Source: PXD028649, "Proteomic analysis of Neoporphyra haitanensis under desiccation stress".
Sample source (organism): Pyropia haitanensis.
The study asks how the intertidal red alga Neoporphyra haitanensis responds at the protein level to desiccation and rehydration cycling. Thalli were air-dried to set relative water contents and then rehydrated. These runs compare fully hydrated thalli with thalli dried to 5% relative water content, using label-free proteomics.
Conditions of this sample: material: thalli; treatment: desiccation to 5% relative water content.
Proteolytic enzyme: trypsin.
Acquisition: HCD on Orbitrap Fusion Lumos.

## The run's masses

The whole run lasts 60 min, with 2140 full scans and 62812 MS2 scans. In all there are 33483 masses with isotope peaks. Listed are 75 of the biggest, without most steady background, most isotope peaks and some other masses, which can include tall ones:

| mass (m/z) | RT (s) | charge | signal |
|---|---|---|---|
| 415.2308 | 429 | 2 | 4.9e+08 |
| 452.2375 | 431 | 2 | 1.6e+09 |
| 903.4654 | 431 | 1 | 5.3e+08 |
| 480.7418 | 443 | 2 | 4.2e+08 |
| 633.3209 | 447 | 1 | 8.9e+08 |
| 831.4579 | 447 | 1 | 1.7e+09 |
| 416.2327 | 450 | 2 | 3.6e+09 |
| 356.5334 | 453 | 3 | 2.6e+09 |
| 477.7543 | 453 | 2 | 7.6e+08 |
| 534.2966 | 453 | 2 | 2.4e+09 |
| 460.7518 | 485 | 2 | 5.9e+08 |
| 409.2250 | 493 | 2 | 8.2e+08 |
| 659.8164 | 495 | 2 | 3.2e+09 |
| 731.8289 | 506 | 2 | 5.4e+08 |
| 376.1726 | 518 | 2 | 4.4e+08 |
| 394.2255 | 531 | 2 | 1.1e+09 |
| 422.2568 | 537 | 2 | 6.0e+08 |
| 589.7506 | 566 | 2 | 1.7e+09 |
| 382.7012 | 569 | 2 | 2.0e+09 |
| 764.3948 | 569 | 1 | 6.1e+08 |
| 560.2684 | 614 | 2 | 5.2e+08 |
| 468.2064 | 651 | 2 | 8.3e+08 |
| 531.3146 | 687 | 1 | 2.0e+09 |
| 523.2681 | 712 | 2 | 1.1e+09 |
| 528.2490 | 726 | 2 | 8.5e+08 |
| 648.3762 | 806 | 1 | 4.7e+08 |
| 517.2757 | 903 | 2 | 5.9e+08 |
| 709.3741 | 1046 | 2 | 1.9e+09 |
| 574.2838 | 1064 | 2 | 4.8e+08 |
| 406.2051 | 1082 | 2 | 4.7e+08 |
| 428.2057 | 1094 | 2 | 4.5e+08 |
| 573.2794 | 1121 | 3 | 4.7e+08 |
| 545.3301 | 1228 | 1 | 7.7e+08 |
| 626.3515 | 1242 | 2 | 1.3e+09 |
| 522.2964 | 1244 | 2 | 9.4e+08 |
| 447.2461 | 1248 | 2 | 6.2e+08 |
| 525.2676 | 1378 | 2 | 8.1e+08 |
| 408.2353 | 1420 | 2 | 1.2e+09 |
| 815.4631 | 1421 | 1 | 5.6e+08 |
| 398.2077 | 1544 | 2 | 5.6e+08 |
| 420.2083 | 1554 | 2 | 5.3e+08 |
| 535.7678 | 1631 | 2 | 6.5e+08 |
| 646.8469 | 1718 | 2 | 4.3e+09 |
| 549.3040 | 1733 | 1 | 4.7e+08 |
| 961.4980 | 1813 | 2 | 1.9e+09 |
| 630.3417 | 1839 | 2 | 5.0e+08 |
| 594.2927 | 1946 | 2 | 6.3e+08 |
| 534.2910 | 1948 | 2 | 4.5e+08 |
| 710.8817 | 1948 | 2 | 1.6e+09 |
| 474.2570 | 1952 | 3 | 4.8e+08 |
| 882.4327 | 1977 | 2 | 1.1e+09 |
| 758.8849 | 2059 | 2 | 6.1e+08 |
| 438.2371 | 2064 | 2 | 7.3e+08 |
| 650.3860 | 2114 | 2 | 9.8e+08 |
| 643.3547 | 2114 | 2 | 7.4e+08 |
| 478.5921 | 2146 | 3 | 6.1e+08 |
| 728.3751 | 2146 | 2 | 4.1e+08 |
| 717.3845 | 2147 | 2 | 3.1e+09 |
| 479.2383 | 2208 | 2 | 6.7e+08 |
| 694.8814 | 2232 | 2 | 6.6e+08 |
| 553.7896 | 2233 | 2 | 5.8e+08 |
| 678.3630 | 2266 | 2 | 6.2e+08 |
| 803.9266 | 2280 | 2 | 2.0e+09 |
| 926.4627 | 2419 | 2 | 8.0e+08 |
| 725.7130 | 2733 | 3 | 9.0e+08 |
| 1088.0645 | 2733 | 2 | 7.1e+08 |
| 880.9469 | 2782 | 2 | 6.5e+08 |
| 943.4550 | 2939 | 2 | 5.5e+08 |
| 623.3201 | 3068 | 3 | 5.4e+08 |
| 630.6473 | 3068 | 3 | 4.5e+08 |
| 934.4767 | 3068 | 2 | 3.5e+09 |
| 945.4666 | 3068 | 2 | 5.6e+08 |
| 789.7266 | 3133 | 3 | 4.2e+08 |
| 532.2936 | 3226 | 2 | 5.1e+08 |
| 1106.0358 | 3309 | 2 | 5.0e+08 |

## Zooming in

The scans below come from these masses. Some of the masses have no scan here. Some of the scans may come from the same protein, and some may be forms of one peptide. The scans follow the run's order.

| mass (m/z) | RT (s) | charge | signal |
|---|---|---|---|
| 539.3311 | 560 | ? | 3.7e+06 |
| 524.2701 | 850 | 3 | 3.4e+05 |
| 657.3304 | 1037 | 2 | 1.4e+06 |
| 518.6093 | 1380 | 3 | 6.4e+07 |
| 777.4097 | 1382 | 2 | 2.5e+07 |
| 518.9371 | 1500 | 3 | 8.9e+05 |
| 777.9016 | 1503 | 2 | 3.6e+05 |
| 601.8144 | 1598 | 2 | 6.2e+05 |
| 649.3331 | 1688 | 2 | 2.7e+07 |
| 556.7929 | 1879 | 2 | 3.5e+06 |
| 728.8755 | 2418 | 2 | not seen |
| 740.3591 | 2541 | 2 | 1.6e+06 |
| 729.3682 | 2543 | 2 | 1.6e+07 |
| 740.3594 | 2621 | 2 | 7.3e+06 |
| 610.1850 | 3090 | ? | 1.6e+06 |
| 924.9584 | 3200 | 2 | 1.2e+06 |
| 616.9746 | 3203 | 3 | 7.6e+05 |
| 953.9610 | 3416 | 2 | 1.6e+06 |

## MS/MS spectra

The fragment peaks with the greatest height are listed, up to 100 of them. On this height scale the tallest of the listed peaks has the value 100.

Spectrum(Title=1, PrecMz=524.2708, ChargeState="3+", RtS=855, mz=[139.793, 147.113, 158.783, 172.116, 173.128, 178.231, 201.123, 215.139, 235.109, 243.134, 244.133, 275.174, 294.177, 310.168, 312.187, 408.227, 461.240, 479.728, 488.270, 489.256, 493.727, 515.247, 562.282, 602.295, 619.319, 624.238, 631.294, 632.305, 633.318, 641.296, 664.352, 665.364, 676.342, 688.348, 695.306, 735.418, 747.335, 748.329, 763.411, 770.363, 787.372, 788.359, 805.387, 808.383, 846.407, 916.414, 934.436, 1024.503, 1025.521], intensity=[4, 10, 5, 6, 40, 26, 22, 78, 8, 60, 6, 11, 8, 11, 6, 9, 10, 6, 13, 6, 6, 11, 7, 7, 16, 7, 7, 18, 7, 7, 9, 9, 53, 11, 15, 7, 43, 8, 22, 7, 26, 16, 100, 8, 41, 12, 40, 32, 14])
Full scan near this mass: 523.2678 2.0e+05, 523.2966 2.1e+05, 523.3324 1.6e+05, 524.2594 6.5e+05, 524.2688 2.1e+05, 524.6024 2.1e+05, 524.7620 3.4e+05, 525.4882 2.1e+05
Peak labels:
147.113: y1
215.139: b2
275.174: y3
461.240: y5
664.352: b7
695.306: y7
735.418: a8
763.411: b8
808.383: y8
Peptide matches: {"LTHTGPGVLSM[Oxidation]AN[Deamidated]AGK": "45%"}
From: Peptidyl-prolyl cis-trans isomerase (H9U2Q2, Pyropia haitanensis), if the peptide is right

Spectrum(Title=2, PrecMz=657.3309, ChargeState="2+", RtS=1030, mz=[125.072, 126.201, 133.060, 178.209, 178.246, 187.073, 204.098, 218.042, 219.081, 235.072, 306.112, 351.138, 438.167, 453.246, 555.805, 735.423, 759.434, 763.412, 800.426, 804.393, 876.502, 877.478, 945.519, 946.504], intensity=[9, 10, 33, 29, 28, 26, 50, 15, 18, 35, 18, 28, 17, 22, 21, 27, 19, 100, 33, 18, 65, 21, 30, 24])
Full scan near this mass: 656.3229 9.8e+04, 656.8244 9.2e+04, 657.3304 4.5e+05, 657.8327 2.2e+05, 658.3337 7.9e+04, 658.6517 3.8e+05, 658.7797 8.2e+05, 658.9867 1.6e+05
Peak labels:
133.060: y1
187.073: y2-NH3
204.098: y2
219.081: int. M[Oxidation]A
306.112: int. SM[Oxidation]A
351.138: y3
438.167: y4
453.246: b4
763.412: b8
804.393: y8
876.502: b9
945.519: b10-H2O
Peptide matches: {"LTHTGPGVLSM[Oxidation]AN": "99%"}
From: Peptidyl-prolyl cis-trans isomerase (H9U2Q2, Pyropia haitanensis)

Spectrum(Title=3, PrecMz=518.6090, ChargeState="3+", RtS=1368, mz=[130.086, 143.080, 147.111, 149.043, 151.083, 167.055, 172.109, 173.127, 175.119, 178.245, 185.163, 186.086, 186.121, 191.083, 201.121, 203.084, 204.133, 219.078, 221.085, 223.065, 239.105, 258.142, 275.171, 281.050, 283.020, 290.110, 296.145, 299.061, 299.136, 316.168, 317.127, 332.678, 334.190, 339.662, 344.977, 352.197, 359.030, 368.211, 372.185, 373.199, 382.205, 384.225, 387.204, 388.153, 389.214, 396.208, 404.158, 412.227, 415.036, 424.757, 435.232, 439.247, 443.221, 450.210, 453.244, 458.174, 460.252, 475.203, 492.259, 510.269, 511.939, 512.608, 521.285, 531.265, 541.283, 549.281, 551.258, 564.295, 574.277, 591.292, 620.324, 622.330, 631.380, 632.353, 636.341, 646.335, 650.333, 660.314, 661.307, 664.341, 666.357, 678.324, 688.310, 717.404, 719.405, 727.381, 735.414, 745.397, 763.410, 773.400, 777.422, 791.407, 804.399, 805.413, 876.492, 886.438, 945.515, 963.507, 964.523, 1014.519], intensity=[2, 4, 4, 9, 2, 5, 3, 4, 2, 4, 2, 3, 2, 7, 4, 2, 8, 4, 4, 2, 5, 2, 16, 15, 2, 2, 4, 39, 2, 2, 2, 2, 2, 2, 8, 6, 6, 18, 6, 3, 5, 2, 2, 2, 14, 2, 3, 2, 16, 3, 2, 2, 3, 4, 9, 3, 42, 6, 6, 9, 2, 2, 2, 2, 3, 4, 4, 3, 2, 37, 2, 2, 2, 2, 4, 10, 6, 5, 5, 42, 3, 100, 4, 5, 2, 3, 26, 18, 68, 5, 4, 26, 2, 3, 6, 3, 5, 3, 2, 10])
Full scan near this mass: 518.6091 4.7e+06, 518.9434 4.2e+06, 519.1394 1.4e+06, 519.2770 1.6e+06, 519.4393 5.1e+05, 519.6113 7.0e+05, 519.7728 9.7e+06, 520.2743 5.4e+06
Relative to scan 2, the neutral mass is about 240.16 Da heavier. Shared peaks include that scan's b4, b8 and b9. Shifted by that mass: scan 2's y3 to 591.292 (y6 here), y4 to 678.324 (y7 here).
Peak labels:
130.086: y1-NH3
147.111: y1
173.127: int. LS-CO
186.086: int. AN
191.083: int. SM-CO
201.121: int. LS
203.084: int. MA
204.133: y2
219.078: int. SM
258.142: y3-NH3
275.171: y3
296.145: y6++
317.127: int. MAN
332.678: b7++
334.190: b3-H2O
339.662: y7++
352.197: b3
372.185: y4-NH3
373.199: b8-H2O++
382.205: b8++
387.204: y8-H2O++
389.214: y4
396.208: y8++
404.158: int. SMAN
435.232: b4-H2O
443.221: y5-NH3
453.244: b4
460.252: y5
492.259: b5-H2O
510.269: b5
512.608: precursor-H2O+++
591.292: y6
646.335: b7-H2O
660.314: y7-H2O
664.341: b7
678.324: y7
735.414: a8
745.397: b8-H2O
763.410: b8
773.400: y8-H2O
791.407: y8
876.492: b9
945.515: b10-H2O
Peptide matches: {"LTHTGPGVLSMANAGK": "99%"}
From: Peptidyl-prolyl cis-trans isomerase (H9U2Q2, Pyropia haitanensis)

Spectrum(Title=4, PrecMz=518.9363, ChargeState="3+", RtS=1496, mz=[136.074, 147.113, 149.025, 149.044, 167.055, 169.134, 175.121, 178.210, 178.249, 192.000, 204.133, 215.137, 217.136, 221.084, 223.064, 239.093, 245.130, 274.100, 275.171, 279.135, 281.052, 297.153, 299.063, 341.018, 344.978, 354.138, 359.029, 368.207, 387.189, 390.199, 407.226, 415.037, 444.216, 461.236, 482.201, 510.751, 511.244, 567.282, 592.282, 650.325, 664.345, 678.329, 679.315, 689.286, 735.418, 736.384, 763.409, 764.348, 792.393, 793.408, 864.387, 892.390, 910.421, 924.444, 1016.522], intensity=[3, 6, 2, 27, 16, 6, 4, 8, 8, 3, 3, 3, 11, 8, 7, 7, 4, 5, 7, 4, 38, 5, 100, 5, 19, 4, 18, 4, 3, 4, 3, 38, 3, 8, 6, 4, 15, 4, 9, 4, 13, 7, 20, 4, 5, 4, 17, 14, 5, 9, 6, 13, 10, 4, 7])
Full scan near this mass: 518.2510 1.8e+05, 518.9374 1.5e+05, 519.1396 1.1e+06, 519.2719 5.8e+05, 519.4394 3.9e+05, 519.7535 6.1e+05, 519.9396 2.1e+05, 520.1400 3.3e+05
Against scan 3, this peptide measures about 0.98 Da heavier. The peaks in common include that scan's b7, b8, y1, y2 and y3. Shifted by that mass: that scan's y4 to 390.199, y5 to 461.236, y6 to 592.282, y7 to 679.315, y8 to 792.393.
Peak labels:
147.113: y1
204.133: y2
215.137: b2
275.171: y3
390.199: y4
444.216: y5-NH3
461.236: y5
592.282: y6
664.345: b7
679.315: y7
735.418: a8
763.409: b8
792.393: y8
Peptide matches: {"LTHTGPGVLSMAN[Deamidated]AGK": "98%"}
From: Peptidyl-prolyl cis-trans isomerase (H9U2Q2, Pyropia haitanensis)

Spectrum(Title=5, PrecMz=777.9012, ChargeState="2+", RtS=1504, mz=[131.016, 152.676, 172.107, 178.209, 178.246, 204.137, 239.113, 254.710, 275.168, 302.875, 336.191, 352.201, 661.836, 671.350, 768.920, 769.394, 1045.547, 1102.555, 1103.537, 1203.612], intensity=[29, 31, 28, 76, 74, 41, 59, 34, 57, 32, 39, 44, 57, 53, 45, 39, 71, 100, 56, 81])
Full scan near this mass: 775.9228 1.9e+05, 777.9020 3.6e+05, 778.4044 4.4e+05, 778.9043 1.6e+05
Against scan 3, this peptide measures about 0.98 Da heavier. Recurring here: scan 3's b3, y2 and y3.
Peak labels:
204.137: y2
239.113: int. TH
275.168: y3
352.201: b3
661.836: y14-H2O++
769.394: precursor-NH3++
1045.547: y11
1102.555: y12
1203.612: y13
Peptide matches: {"LTHTGPGVLSMAN[Deamidated]AGK": "80%"}
From: Peptidyl-prolyl cis-trans isomerase (H9U2Q2, Pyropia haitanensis), if the peptide is right

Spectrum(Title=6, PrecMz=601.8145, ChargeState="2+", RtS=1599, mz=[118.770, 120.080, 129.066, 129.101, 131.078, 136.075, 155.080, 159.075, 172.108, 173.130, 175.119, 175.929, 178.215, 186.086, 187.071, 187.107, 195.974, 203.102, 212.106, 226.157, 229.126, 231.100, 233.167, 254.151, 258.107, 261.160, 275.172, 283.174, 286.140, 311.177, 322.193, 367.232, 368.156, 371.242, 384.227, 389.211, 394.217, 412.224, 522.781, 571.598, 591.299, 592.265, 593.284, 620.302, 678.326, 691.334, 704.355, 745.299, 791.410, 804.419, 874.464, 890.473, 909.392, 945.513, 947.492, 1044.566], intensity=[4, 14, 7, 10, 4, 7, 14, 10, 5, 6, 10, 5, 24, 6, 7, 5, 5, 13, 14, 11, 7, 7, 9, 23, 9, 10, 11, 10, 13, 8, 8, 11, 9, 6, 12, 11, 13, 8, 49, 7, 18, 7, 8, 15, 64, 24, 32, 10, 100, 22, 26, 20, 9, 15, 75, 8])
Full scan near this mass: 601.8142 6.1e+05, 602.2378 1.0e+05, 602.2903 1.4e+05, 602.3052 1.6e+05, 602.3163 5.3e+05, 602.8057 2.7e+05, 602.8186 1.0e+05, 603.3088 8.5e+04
Against scan 3, this peptide measures about 351.19 Da lighter. The peaks in common include scan 3's y3, y4, y6, y7 and y8. Moved by the same mass: that scan's b5 to 159.075 (b2 here), b8 to 412.224 (b5 here).
Peak labels:
129.066: int. AG
129.101: y1-H2O
155.080: int. GP
159.075: b2
187.107: y2-NH3
254.151: int. PGV
275.172: y3
367.232: int. PGVL
384.227: a5
389.211: y4
412.224: b5
522.781: y11++
591.299: y6
678.326: y7
791.410: y8
890.473: y9
947.492: y10
1044.566: y11
Peptide matches: {"TGPGVLSMANAGK": "99%"}
From: Peptidyl-prolyl cis-trans isomerase (H9U2Q2, Pyropia haitanensis)

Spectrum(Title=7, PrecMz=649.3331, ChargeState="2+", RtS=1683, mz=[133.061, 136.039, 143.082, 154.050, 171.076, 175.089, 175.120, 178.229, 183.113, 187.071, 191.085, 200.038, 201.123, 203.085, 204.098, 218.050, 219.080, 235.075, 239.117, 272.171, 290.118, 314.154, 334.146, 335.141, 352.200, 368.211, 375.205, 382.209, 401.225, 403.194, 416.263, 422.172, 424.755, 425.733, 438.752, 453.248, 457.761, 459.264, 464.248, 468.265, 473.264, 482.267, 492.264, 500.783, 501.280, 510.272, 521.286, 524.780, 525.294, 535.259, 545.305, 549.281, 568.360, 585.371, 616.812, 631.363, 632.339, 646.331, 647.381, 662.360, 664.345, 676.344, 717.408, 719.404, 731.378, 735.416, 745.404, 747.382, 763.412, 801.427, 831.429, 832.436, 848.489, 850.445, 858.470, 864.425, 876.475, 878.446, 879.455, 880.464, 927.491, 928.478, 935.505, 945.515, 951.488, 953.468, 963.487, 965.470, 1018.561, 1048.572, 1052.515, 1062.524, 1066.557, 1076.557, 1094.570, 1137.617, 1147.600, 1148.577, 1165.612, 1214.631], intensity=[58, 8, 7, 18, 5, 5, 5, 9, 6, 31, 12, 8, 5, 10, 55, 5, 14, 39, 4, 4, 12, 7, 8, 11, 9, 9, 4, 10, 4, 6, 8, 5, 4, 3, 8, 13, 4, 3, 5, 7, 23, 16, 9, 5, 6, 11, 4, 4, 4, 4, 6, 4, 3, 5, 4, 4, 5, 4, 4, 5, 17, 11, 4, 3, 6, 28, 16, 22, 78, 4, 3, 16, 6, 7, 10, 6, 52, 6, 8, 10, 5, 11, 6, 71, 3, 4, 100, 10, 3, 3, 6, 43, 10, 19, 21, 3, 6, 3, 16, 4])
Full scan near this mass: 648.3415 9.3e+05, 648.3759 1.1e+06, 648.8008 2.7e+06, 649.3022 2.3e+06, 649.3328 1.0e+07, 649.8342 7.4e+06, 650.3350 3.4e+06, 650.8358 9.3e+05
Against scan 2, the neutral mass is about 16.00 Da lighter. The peaks in common include that scan's b4, b8, y1 and y2. Moved by the same mass: that scan's y3 to 335.141, y4 to 422.172.
Peak labels:
133.061: y1
175.089: int. MA-CO
183.113: int. LS-H2O
187.071: y2-NH3
191.085: int. SM-CO
201.123: int. LS
203.085: int. MA
204.098: y2
219.080: int. SM
239.117: int. TH
290.118: int. SMA
335.141: y3
352.200: b3
382.209: b8++
422.172: y4
438.752: b9++
453.248: b4
473.264: b10-H2O++
482.267: b10++
492.264: b5-H2O
510.272: b5
535.259: y5
646.331: b7-H2O
664.345: b7
735.416: a8
745.404: b8-H2O
763.412: b8
945.515: b10-H2O
1076.557: b11-H2O
1094.570: b11
1137.617: a12
1147.600: b12-H2O
1165.612: b12
Peptide matches: {"LTHTGPGVLSMAN": "99%"}
From: Peptidyl-prolyl cis-trans isomerase (H9U2Q2, Pyropia haitanensis)

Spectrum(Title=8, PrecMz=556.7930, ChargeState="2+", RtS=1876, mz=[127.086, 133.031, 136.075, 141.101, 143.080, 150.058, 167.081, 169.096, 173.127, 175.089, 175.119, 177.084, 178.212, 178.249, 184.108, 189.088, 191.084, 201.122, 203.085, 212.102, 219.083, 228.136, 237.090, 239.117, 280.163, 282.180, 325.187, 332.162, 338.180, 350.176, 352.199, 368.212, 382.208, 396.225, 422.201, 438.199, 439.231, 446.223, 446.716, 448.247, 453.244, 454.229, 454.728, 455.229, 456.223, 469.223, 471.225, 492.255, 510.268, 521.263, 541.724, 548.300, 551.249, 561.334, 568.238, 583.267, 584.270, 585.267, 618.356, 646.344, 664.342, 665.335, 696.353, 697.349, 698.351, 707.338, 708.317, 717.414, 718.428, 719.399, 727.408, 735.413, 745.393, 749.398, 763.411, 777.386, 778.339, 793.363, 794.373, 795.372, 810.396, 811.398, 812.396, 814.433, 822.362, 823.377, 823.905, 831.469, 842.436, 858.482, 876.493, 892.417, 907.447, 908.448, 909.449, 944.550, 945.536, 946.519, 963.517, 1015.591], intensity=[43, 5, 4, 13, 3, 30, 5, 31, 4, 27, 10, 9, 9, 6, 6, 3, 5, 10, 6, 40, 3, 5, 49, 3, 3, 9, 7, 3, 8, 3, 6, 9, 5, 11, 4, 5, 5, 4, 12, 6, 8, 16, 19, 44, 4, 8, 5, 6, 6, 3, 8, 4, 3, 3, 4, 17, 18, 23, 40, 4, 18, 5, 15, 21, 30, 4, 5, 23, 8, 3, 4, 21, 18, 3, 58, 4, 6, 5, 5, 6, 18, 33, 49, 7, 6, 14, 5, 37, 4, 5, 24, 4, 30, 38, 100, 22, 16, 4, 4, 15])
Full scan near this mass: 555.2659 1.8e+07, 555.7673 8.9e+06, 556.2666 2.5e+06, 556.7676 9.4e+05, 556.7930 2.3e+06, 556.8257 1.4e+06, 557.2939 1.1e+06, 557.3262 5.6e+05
Relative to scan 7, the neutral mass is about 185.08 Da lighter. Shared peaks include that scan's b3, b4, b5, b7, b8 and b8++. Moved by the same mass: scan 7's y3 to 150.058 (y1 here), y4 to 237.090 (y2 here), y5 to 350.176 (y3 here).
Peak labels:
150.058: y1
219.083: y2-H2O
237.090: y2
332.162: y3-H2O
350.176: y3
352.199: b3
382.208: b8++
453.244: b4
492.255: b5-H2O
510.268: b5
664.342: b7
735.413: a8
745.393: b8-H2O
763.411: b8
858.482: b9-H2O
876.493: b9
963.517: b10
Peptide matches: {"LTHTGPGVLSM": "99%"}
From: Peptidyl-prolyl cis-trans isomerase (H9U2Q2, Pyropia haitanensis)

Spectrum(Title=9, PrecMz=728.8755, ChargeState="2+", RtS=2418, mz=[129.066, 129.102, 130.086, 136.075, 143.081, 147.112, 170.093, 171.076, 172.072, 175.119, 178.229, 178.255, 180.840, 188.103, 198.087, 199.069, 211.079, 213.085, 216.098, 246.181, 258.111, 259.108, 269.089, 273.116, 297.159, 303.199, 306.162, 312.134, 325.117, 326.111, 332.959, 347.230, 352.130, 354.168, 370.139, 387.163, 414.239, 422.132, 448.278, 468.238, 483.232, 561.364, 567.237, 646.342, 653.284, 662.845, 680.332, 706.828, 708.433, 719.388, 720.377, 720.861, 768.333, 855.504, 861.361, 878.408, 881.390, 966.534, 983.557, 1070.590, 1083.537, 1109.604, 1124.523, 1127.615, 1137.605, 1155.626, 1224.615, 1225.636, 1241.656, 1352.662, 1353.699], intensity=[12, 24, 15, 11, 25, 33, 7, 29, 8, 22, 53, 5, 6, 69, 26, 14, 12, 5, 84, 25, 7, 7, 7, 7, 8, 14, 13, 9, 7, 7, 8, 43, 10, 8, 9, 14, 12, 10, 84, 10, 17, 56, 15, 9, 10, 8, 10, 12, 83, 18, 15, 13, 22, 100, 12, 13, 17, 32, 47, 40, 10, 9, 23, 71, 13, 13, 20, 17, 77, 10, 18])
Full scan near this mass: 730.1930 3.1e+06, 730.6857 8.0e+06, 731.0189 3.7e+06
Peak labels:
129.102: y1-H2O
130.086: y1-NH3
147.112: y1
172.072: int. NG
188.103: a2
198.087: b2-H2O
199.069: b2-NH3
216.098: b2
246.181: y2
312.134: b3-H2O
347.230: y3
370.139: b4-NH3
387.163: b4
448.278: y4
561.364: y5
662.845: y12-H2O++
708.433: y6
855.504: y7
966.534: y8-NH3
983.557: y8
1070.590: y9
1109.604: y10-H2O
1127.615: y10
1224.615: y11-NH3
1241.656: y11
Peptide matches: {"NTNGSQFFLTTVK": "99%"}
From: Peptidyl-prolyl cis-trans isomerase (H9U2Q2, Pyropia haitanensis)

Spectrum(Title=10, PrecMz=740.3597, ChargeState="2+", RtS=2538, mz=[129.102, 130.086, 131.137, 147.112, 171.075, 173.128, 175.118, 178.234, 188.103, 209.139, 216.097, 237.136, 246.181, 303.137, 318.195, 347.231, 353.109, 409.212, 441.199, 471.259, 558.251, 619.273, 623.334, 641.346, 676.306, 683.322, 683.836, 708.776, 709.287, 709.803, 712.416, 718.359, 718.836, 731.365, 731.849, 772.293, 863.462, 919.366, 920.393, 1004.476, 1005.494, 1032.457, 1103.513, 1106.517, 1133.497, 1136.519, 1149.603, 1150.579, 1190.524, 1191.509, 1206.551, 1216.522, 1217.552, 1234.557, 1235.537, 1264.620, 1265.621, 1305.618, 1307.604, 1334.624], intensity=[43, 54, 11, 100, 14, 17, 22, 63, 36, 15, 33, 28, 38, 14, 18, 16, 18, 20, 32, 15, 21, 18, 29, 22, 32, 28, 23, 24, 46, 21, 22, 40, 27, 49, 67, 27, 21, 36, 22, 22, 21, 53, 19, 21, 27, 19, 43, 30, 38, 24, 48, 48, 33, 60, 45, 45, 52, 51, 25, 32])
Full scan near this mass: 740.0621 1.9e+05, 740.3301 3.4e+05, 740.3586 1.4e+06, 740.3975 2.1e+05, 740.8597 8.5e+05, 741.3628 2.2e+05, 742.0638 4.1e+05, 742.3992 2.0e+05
Peak labels:
129.102: y1-H2O
130.086: y1-NH3
147.112: y1
246.181: y2
347.231: y3
353.109: b3
731.365: precursor-H2O++
731.849: precursor-NH3++
772.293: b7
919.366: b8
1032.457: b9
1133.497: b10
1206.551: a11
1216.522: b11-H2O
1234.557: b11
Peptide matches: {"DTNGSQFFLTTVK and a sodium ion in place of a proton (+21.982 Da), position not fixed by the fragments": "90%"}
From: Peptidyl-prolyl cis-trans isomerase (H9U2Q2, Pyropia haitanensis) (or a close relative)

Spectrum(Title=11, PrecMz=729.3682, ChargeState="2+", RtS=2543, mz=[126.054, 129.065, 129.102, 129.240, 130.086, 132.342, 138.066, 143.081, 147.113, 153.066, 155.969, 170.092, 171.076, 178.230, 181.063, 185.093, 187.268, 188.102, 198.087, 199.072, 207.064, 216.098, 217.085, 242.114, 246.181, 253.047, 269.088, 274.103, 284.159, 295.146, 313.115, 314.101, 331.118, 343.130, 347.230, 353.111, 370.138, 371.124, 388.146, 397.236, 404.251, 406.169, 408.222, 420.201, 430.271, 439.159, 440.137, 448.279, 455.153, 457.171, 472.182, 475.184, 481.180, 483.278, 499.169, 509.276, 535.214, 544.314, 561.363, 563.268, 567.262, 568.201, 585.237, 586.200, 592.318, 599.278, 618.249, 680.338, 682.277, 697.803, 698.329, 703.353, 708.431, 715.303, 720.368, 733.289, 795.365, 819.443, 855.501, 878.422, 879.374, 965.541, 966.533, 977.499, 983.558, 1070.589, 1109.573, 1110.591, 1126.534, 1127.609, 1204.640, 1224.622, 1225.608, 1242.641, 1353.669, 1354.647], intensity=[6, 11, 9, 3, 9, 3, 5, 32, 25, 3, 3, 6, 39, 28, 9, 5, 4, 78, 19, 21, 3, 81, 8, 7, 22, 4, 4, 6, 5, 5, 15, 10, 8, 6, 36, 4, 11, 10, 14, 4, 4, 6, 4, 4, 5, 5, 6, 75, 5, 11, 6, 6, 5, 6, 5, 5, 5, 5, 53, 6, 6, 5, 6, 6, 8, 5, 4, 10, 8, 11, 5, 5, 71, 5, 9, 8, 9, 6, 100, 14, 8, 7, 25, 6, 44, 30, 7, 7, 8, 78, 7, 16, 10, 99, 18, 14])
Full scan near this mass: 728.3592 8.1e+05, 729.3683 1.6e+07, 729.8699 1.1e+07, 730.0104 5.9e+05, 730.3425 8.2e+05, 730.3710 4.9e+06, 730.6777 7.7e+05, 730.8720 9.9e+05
Compared with scan 10, this peptide measures about 21.98 Da lighter. Shared peaks include scan 10's y1, y2 and y3.
Peak labels:
129.102: y1-H2O
130.086: y1-NH3
147.113: y1
188.102: int. TN-CO
198.087: int. TN-H2O
199.072: b2-H2O
216.098: int. TN
217.085: b2
246.181: y2
295.146: int. FF
313.115: b3-H2O
314.101: b3-NH3
347.230: y3
370.138: b4-H2O
371.124: b4-NH3
388.146: b4
430.271: y4-H2O
448.279: y4
457.171: b5-H2O
475.184: b5
483.278: y8-H2O++
509.276: int. FFLT
561.363: y5
708.431: y6
720.368: precursor-H2O++
733.289: b7-NH3
855.501: y7
879.374: b8-H2O
965.541: y8-H2O
966.533: y8-NH3
983.558: y8
1070.589: y9
1110.591: y10-NH3
1127.609: y10
1224.622: y11-NH3
Peptide matches: {"DTNGSQFFLTTVK": "99%"}
From: Peptidyl-prolyl cis-trans isomerase (H9U2Q2, Pyropia haitanensis) (or a close relative)

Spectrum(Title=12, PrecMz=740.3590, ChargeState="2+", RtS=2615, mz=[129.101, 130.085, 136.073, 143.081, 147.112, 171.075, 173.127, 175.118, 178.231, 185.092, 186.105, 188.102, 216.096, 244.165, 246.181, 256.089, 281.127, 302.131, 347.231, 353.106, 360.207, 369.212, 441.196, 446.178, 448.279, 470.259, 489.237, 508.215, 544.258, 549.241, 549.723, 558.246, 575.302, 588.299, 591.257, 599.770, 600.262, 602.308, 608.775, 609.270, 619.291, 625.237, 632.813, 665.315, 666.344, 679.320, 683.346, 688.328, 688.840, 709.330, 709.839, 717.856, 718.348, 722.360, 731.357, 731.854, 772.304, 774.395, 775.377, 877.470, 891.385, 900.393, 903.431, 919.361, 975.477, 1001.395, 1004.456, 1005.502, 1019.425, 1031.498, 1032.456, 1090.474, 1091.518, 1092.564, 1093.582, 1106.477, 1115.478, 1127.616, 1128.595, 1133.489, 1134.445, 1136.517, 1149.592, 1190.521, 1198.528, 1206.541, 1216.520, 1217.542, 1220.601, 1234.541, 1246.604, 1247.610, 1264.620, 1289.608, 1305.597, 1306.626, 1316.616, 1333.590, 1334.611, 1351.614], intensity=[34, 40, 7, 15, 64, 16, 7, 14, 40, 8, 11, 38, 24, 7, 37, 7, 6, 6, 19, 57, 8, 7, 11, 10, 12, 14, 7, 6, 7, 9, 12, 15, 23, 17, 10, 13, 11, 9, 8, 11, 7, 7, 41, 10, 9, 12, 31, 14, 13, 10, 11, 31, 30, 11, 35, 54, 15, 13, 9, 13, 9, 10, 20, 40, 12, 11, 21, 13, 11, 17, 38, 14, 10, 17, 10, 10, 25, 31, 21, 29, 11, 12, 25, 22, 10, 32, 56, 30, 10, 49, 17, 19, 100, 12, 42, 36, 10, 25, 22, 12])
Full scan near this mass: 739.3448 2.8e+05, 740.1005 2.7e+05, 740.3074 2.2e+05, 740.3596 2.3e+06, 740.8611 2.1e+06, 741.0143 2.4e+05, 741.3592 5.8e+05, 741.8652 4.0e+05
Peak labels: no ion series assigned
Peptide matches: unknown

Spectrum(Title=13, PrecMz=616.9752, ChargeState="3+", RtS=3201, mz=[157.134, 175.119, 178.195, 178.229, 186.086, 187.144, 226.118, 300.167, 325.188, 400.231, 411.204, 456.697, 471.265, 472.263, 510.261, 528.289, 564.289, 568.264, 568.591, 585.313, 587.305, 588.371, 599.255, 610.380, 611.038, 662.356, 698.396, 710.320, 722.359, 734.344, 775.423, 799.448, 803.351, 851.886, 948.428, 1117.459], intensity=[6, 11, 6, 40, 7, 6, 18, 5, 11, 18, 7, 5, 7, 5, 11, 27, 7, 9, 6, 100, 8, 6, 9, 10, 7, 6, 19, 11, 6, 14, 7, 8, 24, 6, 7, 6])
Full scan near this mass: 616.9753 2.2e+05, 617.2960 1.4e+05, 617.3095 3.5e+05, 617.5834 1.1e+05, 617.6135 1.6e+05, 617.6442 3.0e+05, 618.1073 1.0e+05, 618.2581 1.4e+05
Peak labels:
175.119: y1
186.086: b2
226.118: int. PQ
325.188: int. PQV
400.231: y4
411.204: b4
471.265: y5
510.261: b5
528.289: y6
585.313: y7
698.396: y8
799.448: y9
Peptide matches: {"ANPQVFFDMTIGGAPAGR": "99%"}
From: Peptidyl-prolyl cis-trans isomerase (H9U2Q2, Pyropia haitanensis)

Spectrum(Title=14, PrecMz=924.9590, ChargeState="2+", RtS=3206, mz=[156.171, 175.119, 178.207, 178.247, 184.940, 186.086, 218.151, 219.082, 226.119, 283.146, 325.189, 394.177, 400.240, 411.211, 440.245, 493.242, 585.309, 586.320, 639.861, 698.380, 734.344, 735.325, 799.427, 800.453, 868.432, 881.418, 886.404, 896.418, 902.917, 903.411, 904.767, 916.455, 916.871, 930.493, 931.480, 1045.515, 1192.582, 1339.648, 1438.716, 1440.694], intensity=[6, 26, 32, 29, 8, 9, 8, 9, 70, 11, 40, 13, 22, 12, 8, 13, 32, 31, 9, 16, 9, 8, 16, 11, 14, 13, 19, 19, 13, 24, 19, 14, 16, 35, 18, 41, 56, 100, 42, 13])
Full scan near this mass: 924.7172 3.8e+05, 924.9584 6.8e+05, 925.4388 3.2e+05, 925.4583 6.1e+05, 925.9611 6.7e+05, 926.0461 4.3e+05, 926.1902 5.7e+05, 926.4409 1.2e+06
Same neutral mass as scan 13, in a different charge state and at about the same time. The peaks in common include that scan's b2, y1 and y7.
Peak labels:
175.119: y1
186.086: b2
226.119: int. PQ
325.189: int. PQV
394.177: b4-NH3
493.242: b5-NH3
585.309: y7
799.427: y9
916.455: precursor-NH3++
930.493: y10
1045.515: y11
1192.582: y12
1339.648: y13
1438.716: y14
Peptide matches: {"ANPQVFFDMTIGGAPAGR": "99%"}
From: Peptidyl-prolyl cis-trans isomerase (H9U2Q2, Pyropia haitanensis)

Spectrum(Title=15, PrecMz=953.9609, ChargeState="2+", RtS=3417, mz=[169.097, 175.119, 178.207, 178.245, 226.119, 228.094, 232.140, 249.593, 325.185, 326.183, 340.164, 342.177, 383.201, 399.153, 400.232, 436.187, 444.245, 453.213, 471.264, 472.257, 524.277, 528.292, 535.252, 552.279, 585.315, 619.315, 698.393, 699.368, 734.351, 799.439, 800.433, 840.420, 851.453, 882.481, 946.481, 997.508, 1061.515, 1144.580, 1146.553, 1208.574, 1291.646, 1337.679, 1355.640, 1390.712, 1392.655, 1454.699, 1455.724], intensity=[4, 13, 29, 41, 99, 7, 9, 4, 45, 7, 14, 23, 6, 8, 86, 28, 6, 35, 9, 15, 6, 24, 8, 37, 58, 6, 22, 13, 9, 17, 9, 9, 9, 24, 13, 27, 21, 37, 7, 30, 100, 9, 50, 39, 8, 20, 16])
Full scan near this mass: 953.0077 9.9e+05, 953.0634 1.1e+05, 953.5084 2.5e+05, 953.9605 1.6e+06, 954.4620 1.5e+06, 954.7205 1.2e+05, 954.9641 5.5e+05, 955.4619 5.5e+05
Relative to scan 13, this peptide measures about 58.00 Da heavier. The peaks in common include that scan's y1, y4, y5, y6, y7, y8 and y9.
Peak labels:
169.097: int. AP
175.119: y1
226.119: int. PQ
228.094: b2
232.140: y2
325.185: int. PQV
340.164: int. NPQ
383.201: y4-NH3
400.232: y4
436.187: b4-NH3
453.213: b4
471.264: y5
472.257: int. PQVF
528.292: y6
535.252: b5-NH3
552.279: b5
585.315: y7
698.393: y8
734.351: int. PQVFFD
799.439: y9
840.420: y16++
882.481: y10-CH4SO
946.481: y10
997.508: y11-CH4SO
1061.515: y11
1144.580: y12-CH4SO
1208.574: y12
1291.646: y13-CH4SO
1355.640: y13
1390.712: y14-CH4SO
1454.699: y14
Peptide matches: {"[Acetyl]-ANPQVFFDM[Oxidation]TIGGAPAGR": "99%"}
From: Peptidyl-prolyl cis-trans isomerase (H9U2Q2, Pyropia haitanensis)

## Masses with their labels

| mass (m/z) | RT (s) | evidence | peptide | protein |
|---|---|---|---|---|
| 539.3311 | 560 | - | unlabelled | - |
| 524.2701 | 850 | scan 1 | LTHTGPGVLSM[Oxidation]AN[Deamidated]AGK (only a guess) | Peptidyl-prolyl cis-trans isomerase (H9U2Q2), if the peptide is right |
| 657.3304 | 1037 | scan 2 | LTHTGPGVLSM[Oxidation]AN | Peptidyl-prolyl cis-trans isomerase (H9U2Q2) |
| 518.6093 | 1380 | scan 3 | LTHTGPGVLSMANAGK | Peptidyl-prolyl cis-trans isomerase (H9U2Q2) |
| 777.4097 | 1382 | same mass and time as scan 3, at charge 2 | LTHTGPGVLSMANAGK | Peptidyl-prolyl cis-trans isomerase (H9U2Q2) |
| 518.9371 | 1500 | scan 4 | LTHTGPGVLSMAN[Deamidated]AGK | Peptidyl-prolyl cis-trans isomerase (H9U2Q2) |
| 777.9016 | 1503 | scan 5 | LTHTGPGVLSMAN[Deamidated]AGK (uncertain) | Peptidyl-prolyl cis-trans isomerase (H9U2Q2), if the peptide is right |
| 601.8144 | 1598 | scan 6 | TGPGVLSMANAGK | Peptidyl-prolyl cis-trans isomerase (H9U2Q2) |
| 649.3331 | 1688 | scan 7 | LTHTGPGVLSMAN | Peptidyl-prolyl cis-trans isomerase (H9U2Q2) |
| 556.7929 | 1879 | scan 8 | LTHTGPGVLSM | Peptidyl-prolyl cis-trans isomerase (H9U2Q2) |
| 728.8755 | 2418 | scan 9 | NTNGSQFFLTTVK | Peptidyl-prolyl cis-trans isomerase (H9U2Q2) |
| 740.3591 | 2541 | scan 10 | DTNGSQFFLTTVK + a sodium ion in place of a proton (+21.982 Da) (site open) | Peptidyl-prolyl cis-trans isomerase (H9U2Q2) (or a close relative) |
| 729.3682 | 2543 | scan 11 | DTNGSQFFLTTVK | Peptidyl-prolyl cis-trans isomerase (H9U2Q2) (or a close relative) |
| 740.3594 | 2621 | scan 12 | unlabelled | - |
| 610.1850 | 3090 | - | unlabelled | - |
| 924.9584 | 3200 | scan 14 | ANPQVFFDMTIGGAPAGR | Peptidyl-prolyl cis-trans isomerase (H9U2Q2) |
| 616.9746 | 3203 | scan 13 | ANPQVFFDMTIGGAPAGR | Peptidyl-prolyl cis-trans isomerase (H9U2Q2) |
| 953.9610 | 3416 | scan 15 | [Acetyl]-ANPQVFFDM[Oxidation]TIGGAPAGR | Peptidyl-prolyl cis-trans isomerase (H9U2Q2) |

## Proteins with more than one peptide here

- Scans 2, 3, 4, 6, 7, 8, 9, 10, 11, 13, 14 and 15: 7 peptides of Peptidyl-prolyl cis-trans isomerase (H9U2Q2, Pyropia haitanensis). These scans cover residues 2-19 and 90-118 of its 164 residues. 1 of the peptides could also come from a close relative. Scans 1 and 5 may belong here too.